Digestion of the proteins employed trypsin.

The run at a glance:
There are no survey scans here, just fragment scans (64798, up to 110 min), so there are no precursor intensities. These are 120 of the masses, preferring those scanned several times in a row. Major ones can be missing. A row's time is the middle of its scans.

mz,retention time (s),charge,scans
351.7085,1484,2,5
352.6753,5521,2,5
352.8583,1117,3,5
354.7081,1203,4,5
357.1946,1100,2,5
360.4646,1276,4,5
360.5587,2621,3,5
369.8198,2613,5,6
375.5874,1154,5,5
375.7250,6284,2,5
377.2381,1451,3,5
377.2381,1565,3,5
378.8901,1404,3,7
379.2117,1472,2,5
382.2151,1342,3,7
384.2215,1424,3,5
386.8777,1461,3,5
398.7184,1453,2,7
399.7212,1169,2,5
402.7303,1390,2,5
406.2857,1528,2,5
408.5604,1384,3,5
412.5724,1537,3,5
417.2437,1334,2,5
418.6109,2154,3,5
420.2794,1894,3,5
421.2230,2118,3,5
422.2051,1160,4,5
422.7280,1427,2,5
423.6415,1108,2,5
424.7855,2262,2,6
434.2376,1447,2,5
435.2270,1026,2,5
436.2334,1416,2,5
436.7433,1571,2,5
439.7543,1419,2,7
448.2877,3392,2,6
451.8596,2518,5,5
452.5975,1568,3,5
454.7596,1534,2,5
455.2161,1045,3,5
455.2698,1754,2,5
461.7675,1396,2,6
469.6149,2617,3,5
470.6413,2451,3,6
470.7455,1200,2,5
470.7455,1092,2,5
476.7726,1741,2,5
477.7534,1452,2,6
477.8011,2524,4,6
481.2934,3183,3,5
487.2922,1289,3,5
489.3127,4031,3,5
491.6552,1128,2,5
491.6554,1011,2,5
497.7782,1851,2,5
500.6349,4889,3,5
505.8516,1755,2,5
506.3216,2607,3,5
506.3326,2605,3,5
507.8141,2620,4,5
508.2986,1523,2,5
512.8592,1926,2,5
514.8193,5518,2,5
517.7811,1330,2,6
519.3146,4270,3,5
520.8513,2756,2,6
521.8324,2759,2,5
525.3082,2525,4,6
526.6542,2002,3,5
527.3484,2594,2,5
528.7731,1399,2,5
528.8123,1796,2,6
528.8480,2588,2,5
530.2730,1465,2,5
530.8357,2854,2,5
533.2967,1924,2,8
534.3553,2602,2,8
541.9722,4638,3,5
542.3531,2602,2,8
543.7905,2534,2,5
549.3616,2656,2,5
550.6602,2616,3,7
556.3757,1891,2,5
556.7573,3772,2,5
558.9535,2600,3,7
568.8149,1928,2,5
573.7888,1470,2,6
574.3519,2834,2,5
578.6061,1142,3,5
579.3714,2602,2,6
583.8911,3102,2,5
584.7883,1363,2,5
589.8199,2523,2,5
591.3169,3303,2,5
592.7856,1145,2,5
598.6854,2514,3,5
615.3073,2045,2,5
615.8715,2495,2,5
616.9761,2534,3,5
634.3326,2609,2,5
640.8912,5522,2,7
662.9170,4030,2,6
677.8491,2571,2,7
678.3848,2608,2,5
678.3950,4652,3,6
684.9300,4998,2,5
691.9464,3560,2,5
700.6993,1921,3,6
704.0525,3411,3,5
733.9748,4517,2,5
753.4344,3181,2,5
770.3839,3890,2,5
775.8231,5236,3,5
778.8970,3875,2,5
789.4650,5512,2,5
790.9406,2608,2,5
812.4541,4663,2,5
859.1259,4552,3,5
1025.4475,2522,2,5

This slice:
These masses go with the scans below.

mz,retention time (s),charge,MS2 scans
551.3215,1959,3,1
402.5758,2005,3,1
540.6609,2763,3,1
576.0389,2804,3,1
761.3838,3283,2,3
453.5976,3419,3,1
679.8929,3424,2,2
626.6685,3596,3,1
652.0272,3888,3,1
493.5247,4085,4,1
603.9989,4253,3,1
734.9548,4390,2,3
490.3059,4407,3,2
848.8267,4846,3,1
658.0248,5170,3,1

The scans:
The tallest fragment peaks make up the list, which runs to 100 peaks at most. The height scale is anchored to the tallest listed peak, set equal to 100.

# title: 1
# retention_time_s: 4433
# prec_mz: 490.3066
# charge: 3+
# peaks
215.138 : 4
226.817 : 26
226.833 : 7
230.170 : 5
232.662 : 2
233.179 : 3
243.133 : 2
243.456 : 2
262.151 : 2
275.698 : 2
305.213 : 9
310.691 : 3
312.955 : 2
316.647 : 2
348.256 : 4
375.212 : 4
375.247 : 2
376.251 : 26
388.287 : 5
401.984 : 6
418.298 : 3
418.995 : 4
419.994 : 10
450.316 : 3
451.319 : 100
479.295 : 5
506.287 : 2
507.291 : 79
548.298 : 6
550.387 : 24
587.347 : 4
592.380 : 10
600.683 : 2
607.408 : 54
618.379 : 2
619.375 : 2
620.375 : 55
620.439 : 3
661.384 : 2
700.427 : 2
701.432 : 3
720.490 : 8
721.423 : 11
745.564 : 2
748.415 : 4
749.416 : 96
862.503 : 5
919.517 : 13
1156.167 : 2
Top hit: [TMTpro]-AMIELGVK[TMTpro], near certain
Assignments: 451.319 (y1), 550.387 (y2), 275.698 (y2^2), 607.408 (y3), 720.490 (y4), 376.251 (b1), 507.291 (b2), 620.375 (b3), 749.416 (b4), 862.503 (b5), 919.517 (b6), 348.256 (a1), 479.295 (a2), 592.380 (a3), 721.423 (a4), 215.138 (int(IE-28)), 243.133 (int(IE)), 305.213 (whole tag)

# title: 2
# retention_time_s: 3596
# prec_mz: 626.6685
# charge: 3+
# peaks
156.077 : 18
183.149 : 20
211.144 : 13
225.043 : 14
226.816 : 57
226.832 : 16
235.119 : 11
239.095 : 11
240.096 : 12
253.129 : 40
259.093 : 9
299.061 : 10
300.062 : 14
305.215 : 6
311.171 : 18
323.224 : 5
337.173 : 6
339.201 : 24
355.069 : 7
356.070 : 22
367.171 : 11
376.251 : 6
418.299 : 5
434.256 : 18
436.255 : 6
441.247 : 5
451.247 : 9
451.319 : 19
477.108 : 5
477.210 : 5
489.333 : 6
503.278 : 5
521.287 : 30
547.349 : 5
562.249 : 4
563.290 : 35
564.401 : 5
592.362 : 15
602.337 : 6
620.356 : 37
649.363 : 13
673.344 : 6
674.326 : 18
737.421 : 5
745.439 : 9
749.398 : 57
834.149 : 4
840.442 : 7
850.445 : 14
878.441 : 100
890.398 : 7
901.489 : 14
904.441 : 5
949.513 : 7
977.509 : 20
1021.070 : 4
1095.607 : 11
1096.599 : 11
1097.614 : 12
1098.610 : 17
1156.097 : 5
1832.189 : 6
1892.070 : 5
Top hit: [TMTpro]-ESVEEVPLQPVNPH, near certain
Assignments: 156.077 (y1), 253.129 (y2), 367.171 (y3), 563.290 (y5), 901.489 (y8), 451.247 (y8^2), 434.256 (b1), 521.287 (b2), 620.356 (b3), 749.398 (b4), 878.441 (b5), 977.509 (b6), 235.119 (y2-18), 674.326 (y6-17), 503.278 (b2-18), 592.362 (a3), 850.445 (a5), 949.513 (a6), 183.149 (int(PL-28)), 211.144 (int(PL)), 259.093 (int(EE)), 311.171 (int(PVN)), 339.201 (int(PLQ)), 436.255 (int(PLQP)), 649.363 (int(PLQPVN)), 305.215 (whole tag)

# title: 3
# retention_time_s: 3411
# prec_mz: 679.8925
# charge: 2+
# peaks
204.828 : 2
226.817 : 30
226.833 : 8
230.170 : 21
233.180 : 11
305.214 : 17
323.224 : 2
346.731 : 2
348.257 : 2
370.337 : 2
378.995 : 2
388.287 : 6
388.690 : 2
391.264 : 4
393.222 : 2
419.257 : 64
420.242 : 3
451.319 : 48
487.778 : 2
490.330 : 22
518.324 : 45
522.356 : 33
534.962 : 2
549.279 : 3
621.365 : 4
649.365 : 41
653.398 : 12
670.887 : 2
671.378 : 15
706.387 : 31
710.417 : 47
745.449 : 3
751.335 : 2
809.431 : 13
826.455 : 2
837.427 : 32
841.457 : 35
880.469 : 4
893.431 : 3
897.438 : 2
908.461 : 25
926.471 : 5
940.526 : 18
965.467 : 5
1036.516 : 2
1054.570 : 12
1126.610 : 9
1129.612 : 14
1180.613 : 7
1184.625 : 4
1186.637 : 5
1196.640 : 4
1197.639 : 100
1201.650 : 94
Top hit: [TMTpro]-NVMGMAK[TMTpro], near certain
Assignments: 451.319 (y1), 522.356 (y2), 653.398 (y3), 710.417 (y4), 841.457 (y5), 940.526 (y6), 419.257 (b1), 518.324 (b2), 649.365 (b3), 706.387 (b4), 837.427 (b5), 908.461 (b6), 391.264 (a1), 490.330 (a2), 621.365 (a3), 809.431 (a5), 880.469 (a6), 670.887 (parent-18^2), 671.378 (parent-17^2), 305.214 (whole tag)

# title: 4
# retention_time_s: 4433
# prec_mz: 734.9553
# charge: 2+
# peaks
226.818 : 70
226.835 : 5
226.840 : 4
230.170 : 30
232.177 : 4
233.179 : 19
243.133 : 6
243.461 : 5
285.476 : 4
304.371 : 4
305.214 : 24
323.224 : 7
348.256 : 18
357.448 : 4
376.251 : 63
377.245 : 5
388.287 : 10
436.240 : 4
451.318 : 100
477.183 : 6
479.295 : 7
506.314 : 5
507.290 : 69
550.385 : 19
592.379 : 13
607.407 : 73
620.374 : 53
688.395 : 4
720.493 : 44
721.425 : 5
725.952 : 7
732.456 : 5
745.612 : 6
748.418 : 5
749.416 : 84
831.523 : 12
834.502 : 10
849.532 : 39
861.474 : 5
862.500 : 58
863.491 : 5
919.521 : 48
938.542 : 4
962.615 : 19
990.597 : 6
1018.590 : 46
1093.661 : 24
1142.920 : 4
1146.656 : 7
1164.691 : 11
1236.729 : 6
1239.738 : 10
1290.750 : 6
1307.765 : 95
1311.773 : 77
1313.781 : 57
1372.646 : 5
The same neutral mass as scan 1, at another charge and at about the same time. The peaks in common include scan 1's b3, b4, b5, b6, y1, y2, y3 and y4.
Top hit: [TMTpro]-AMIELGVK[TMTpro], near certain
Assignments: 451.318 (y1), 550.385 (y2), 607.407 (y3), 720.493 (y4), 849.532 (y5), 962.615 (y6), 1093.661 (y7), 376.251 (b1), 507.290 (b2), 620.374 (b3), 749.416 (b4), 862.500 (b5), 919.521 (b6), 1018.590 (b7), 831.523 (y5-18), 348.256 (a1), 479.295 (a2), 592.379 (a3), 721.425 (a4), 834.502 (a5), 990.597 (a7), 725.952 (parent-18^2), 243.133 (int(IE)), 305.214 (whole tag)

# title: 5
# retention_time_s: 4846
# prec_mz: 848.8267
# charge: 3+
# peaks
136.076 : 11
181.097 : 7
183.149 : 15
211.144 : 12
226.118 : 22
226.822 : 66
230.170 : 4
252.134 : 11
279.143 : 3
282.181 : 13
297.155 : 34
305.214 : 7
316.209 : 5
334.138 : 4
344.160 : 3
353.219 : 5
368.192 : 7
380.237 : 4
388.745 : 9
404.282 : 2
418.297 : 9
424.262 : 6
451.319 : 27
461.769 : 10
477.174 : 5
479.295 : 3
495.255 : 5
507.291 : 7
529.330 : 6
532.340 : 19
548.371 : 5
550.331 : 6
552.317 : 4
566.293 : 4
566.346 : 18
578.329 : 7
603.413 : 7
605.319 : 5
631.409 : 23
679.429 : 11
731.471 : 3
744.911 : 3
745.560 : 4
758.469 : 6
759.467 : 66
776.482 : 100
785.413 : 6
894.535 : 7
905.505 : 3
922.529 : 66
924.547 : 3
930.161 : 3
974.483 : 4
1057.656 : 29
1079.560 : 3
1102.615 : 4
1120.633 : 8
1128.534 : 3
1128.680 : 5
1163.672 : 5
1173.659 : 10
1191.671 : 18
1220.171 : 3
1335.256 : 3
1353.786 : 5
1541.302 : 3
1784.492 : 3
Top hit: [TMTpro]-LNVQYPTAPQAPLAPLDK[TMTpro], near certain
Assignments: 451.319 (y1), 566.346 (y2), 679.429 (y3), 776.482 (y4), 388.745 (y4^2), 424.262 (y5^2), 1057.656 (y7), 529.330 (y7^2), 418.297 (b1), 532.340 (b2), 631.409 (b3), 759.467 (b4), 922.529 (b5), 1120.633 (b7), 1191.671 (b8), 758.469 (y4-18), 905.505 (b5-17), 1102.615 (b7-18), 1173.659 (b8-18), 603.413 (a3), 731.471 (a4), 894.535 (a5), 1163.672 (a8), 183.149 (int(PL-28)), 211.144 (int(PL)), 226.118 (int(PQ)), 282.181 (int(APL)), 297.155 (int(APQ)), 353.219 (int(APLA)), 368.192 (int(APQA)), 495.255 (int(PTAPQ)), 507.291 (int(PQAPL)), 566.293 (int(PTAPQA)), 578.329 (int(PQAPLA)), 136.076 (imm. Y), 305.214 (whole tag)

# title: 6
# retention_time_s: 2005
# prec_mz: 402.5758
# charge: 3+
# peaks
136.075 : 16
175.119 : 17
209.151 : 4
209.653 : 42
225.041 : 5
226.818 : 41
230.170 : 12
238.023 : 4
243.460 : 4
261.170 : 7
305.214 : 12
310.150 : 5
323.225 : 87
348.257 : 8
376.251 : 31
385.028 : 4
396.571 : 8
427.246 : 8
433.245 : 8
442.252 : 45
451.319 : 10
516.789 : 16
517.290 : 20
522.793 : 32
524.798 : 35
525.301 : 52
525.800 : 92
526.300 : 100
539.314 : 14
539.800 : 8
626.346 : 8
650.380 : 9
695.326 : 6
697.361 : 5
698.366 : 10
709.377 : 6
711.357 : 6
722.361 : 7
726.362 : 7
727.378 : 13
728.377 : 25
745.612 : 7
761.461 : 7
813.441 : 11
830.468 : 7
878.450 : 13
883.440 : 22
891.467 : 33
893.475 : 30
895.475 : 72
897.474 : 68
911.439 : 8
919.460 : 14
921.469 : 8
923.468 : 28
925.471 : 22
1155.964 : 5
Top hit: unknown

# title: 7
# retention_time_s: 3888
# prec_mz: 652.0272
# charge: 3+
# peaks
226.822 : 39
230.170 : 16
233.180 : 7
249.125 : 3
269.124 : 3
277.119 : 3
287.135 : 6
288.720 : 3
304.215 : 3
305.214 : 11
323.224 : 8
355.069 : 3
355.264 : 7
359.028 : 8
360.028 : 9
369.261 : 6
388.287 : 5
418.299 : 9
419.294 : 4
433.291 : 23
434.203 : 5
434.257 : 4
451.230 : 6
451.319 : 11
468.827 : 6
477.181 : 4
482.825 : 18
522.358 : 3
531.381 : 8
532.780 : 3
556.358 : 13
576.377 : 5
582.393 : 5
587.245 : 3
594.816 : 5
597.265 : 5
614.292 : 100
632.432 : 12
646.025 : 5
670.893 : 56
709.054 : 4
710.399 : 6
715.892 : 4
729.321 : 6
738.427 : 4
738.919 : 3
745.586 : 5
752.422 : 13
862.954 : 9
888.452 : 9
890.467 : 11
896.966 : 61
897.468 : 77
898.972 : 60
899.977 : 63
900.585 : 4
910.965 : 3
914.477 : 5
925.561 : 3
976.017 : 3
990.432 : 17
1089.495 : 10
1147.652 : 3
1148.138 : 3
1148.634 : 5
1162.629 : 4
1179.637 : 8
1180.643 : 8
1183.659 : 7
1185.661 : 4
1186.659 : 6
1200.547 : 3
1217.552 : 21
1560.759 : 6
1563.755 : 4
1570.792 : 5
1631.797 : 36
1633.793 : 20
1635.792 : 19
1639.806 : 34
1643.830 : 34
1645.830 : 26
Top hit: [TMTpro]-K[TMTpro]QVFNDYFER, near certain
Assignments: 451.230 (y3), 614.292 (y4), 729.321 (y5), 990.432 (y7), 1089.495 (y8), 1217.552 (y9), 369.261 (b1^2), 433.291 (b2^2), 482.825 (b3^2), 556.358 (b4^2), 670.893 (b6^2), 752.422 (b7^2), 287.135 (y2-17), 434.203 (y3-17), 597.265 (y4-17), 646.025 (parent-18^3), 305.214 (whole tag)

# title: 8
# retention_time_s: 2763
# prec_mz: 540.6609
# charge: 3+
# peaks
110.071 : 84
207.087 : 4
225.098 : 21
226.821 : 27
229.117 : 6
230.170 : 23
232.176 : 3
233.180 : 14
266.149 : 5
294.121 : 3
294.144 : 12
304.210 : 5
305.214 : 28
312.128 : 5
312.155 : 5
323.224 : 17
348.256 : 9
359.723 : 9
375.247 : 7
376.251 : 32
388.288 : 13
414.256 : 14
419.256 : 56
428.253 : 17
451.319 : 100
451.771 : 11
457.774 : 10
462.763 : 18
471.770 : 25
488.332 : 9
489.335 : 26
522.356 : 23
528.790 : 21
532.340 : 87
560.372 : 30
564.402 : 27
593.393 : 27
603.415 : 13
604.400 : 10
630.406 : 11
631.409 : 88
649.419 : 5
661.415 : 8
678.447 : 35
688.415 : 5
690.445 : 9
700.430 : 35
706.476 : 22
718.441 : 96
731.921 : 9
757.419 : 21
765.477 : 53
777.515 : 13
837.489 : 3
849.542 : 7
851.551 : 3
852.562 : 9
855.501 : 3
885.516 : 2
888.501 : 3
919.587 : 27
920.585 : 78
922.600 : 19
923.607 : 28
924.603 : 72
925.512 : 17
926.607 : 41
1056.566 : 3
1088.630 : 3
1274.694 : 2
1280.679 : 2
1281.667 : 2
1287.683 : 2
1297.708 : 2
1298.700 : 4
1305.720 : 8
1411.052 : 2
Top hit: [TMTpro]-NLVSHSNIK[TMTpro], near certain
Assignments: 451.319 (y1), 564.402 (y2), 678.447 (y3), 765.477 (y4), 451.771 (y5^2), 1088.630 (y7), 419.256 (b1), 532.340 (b2), 631.409 (b3), 718.441 (b4), 855.501 (b5), 428.253 (b5^2), 471.770 (b6^2), 1056.566 (b7), 528.790 (b7^2), 661.415 (y3-17), 885.516 (y5-17), 700.430 (b4-18), 837.489 (b5-18), 925.512 (b6-17), 462.763 (b6-18^2), 603.415 (a3), 690.445 (a4), 207.087 (int(SH-18)), 225.098 (int(SH)), 294.121 (int(SHS-18)), 312.128 (int(SHS)), 110.071 (imm. H), 305.214 (whole tag)

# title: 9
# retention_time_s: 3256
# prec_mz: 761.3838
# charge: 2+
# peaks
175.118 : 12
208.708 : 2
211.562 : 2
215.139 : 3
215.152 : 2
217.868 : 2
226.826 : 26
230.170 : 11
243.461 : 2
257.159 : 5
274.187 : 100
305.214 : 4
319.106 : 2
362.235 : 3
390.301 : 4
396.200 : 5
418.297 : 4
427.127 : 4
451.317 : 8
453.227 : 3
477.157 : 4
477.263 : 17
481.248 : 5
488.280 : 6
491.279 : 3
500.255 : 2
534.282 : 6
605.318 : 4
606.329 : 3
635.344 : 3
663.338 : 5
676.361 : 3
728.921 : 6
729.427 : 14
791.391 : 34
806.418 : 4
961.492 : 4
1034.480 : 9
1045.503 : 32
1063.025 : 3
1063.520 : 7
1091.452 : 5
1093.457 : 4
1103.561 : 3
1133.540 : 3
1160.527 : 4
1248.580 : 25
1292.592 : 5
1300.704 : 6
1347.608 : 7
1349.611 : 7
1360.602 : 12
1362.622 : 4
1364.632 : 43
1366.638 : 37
Top hit: [TMTpro]-GDWQNEVN[Deamidated]VR, near certain
Assignments: 175.118 (y1), 274.187 (y2), 488.280 (y4), 1045.503 (y8), 1160.527 (y9), 362.235 (b1), 477.263 (b2), 663.338 (b3), 791.391 (b4), 1034.480 (b6), 1133.540 (b7), 1248.580 (b8), 257.159 (y2-17), 635.344 (a3), 305.214 (whole tag)

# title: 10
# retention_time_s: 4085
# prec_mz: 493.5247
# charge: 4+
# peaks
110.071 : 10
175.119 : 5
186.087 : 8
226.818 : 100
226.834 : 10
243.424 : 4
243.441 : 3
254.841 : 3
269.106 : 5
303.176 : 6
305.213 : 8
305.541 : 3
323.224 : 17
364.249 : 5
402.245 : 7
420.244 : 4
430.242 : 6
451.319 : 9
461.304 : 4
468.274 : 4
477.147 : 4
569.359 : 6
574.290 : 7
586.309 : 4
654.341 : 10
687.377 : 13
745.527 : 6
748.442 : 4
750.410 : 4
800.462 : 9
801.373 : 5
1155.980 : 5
Top hit: [TMTpro]-ANVSQVMHIIGDVAGR, very likely
Assignments: 175.119 (y1), 303.176 (y3), 402.245 (y4), 574.290 (y6), 687.377 (y7), 800.462 (y8), 586.309 (b8^2), 110.071 (imm. H), 305.213 (whole tag)

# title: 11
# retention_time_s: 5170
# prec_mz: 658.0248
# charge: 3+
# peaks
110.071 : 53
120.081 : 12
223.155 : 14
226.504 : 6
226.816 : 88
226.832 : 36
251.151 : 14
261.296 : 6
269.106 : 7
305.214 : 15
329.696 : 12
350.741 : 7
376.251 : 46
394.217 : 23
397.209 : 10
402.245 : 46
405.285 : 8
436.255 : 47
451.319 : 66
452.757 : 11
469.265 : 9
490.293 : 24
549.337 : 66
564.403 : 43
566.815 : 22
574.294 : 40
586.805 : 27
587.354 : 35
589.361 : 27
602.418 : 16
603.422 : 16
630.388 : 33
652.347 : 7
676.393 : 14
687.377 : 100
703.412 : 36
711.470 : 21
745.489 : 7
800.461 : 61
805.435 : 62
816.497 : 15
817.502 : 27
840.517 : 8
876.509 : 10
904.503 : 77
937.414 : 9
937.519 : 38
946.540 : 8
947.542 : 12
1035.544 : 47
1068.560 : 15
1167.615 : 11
Relative to scan 10, this peptide measures about 0.98 Da heavier. The peaks in common include that scan's y4, y6, y7 and y8. Shifted by that mass, divided by the ion's charge: that scan's b8^2 to 586.805.
Top hit: [TMTpro]-ANVSQ[Deamidated]VMHIIGDVAGR, near certain
Assignments: 402.245 (y4), 574.294 (y6), 687.377 (y7), 800.461 (y8), 937.519 (y9), 469.265 (y9^2), 1068.560 (y10), 376.251 (b1), 490.293 (b2), 589.361 (b3), 676.393 (b4), 805.435 (b5), 904.503 (b6), 1035.544 (b7), 586.805 (b8^2), 876.509 (a6), 652.347 (parent-17^3), 223.155 (int(HI-28)), 251.151 (int(HI)), 269.106 (int(MH)), 110.071 (imm. H), 305.214 (whole tag)

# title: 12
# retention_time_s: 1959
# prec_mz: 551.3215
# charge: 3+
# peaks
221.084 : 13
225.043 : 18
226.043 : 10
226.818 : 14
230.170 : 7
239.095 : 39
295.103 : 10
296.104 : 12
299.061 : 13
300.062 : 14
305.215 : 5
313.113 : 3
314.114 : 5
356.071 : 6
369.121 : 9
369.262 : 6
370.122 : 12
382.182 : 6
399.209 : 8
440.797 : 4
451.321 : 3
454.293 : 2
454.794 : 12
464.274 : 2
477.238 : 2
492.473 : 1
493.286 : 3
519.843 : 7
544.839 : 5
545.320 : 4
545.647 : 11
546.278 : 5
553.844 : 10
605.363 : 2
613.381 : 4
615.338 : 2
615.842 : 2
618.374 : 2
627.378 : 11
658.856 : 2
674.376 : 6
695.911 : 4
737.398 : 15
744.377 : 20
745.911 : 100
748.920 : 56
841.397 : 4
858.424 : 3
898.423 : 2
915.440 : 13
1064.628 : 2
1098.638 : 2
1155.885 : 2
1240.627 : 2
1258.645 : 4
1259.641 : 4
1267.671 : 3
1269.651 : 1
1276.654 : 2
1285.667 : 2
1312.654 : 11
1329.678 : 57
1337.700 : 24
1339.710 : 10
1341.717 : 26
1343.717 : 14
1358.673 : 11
Top hit: [TMTpro]-K[TMTpro]GNPTFHSR, near certain
Assignments: 399.209 (y3), 546.278 (y4), 744.377 (y6), 858.424 (y7), 915.440 (y8), 369.262 (b1^2), 454.794 (b3^2), 553.844 (b5^2), 627.378 (b6^2), 695.911 (b7^2), 382.182 (y3-17), 841.397 (y7-17), 898.423 (y8-17), 544.839 (b5-18^2), 618.374 (b6-18^2), 545.320 (parent-18^3), 545.647 (parent-17^3), 305.215 (whole tag)

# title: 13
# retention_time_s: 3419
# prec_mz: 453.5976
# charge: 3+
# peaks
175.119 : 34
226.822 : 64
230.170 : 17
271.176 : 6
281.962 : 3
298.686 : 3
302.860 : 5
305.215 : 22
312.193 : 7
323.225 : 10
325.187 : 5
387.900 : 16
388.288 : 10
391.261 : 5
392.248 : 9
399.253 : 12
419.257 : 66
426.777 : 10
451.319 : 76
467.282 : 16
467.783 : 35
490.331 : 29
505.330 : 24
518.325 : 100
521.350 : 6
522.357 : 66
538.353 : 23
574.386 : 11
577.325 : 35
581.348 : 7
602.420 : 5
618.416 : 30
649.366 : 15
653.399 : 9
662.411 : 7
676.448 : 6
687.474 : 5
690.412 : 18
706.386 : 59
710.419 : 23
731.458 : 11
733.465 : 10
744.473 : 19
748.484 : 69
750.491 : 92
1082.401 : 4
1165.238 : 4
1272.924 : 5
Same neutral mass as scan 3, in a different charge state and at about the same time. Shared peaks include scan 3's b1, b2, b3, b4, y1, y2, y3 and y4.
Top hit: [TMTpro]-NVMGMAK[TMTpro], near certain
Assignments: 451.319 (y1), 522.357 (y2), 653.399 (y3), 710.419 (y4), 419.257 (b1), 518.325 (b2), 649.366 (b3), 706.386 (b4), 505.330 (y2-17), 391.261 (a1), 490.331 (a2), 305.215 (whole tag)

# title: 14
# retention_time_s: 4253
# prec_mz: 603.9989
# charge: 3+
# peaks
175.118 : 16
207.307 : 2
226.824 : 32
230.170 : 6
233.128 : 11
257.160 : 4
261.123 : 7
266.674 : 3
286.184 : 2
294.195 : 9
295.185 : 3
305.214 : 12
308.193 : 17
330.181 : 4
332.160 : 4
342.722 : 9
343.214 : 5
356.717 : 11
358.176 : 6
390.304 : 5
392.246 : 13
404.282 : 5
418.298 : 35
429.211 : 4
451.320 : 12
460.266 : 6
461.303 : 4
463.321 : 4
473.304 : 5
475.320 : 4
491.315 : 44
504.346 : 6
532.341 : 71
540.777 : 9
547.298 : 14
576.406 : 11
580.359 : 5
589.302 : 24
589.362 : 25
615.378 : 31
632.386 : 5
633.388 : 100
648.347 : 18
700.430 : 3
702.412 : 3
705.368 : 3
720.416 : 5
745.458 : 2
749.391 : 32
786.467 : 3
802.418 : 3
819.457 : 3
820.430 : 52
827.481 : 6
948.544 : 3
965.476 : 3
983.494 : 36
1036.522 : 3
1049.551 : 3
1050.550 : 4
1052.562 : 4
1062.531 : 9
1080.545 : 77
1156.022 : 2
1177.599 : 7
Top hit: [TMTpro]-LNTPPYATTSWVR, near certain
Assignments: 175.118 (y1), 460.266 (y3), 547.298 (y4), 648.347 (y5), 749.391 (y6), 820.430 (y7), 983.494 (y8), 1080.545 (y9), 540.777 (y9^2), 1177.599 (y10), 589.302 (y10^2), 418.298 (b1), 532.341 (b2), 633.388 (b3), 257.160 (y2-17), 802.418 (y7-18), 965.476 (y8-18), 1062.531 (y9-18), 615.378 (b3-18), 390.304 (a1), 504.346 (a2), 233.128 (int(PY-28)), 261.123 (int(PY)), 332.160 (int(PYA)), 358.176 (int(PPY)), 429.211 (int(PPYA)), 305.214 (whole tag)

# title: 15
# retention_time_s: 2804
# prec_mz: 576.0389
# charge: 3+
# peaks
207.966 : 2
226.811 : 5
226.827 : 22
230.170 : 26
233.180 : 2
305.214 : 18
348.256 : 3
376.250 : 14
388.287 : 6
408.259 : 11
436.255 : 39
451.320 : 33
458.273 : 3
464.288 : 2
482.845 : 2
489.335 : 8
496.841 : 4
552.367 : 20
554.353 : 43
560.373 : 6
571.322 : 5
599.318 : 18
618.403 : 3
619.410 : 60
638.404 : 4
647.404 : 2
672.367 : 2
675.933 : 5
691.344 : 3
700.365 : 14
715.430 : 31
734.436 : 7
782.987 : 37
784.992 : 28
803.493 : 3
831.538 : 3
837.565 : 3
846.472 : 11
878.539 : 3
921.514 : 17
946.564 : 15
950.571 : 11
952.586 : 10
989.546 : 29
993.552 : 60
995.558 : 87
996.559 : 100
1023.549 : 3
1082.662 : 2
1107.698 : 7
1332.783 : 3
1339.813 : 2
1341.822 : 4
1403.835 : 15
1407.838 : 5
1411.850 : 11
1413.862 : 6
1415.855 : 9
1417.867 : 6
Top hit: [TMTpro]-AIAK[TMTpro]DPAK[TMTpro], near certain
Assignments: 451.320 (y1), 619.410 (y3), 734.436 (y4), 675.933 (y7^2), 376.250 (b1), 489.335 (b2), 560.373 (b3), 496.841 (b4^2), 1107.698 (b5), 554.353 (b5^2), 638.404 (b7^2), 348.256 (a1), 305.214 (whole tag)

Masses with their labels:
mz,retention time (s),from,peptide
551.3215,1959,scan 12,[TMTpro]-K[TMTpro]GNPTFHSR
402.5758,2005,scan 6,not assigned
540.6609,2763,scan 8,[TMTpro]-NLVSHSNIK[TMTpro]
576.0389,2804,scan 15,[TMTpro]-AIAK[TMTpro]DPAK[TMTpro]
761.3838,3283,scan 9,[TMTpro]-GDWQNEVN[Deamidated]VR
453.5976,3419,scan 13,[TMTpro]-NVMGMAK[TMTpro]
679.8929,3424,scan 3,[TMTpro]-NVMGMAK[TMTpro]
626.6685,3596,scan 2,[TMTpro]-ESVEEVPLQPVNPH
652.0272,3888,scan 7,[TMTpro]-K[TMTpro]QVFNDYFER
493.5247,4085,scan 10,[TMTpro]-ANVSQVMHIIGDVAGR
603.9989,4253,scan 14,[TMTpro]-LNTPPYATTSWVR
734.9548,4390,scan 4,[TMTpro]-AMIELGVK[TMTpro]
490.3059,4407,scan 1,[TMTpro]-AMIELGVK[TMTpro]
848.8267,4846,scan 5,[TMTpro]-LNVQYPTAPQAPLAPLDK[TMTpro]
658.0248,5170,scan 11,[TMTpro]-ANVSQ[Deamidated]VMHIIGDVAGR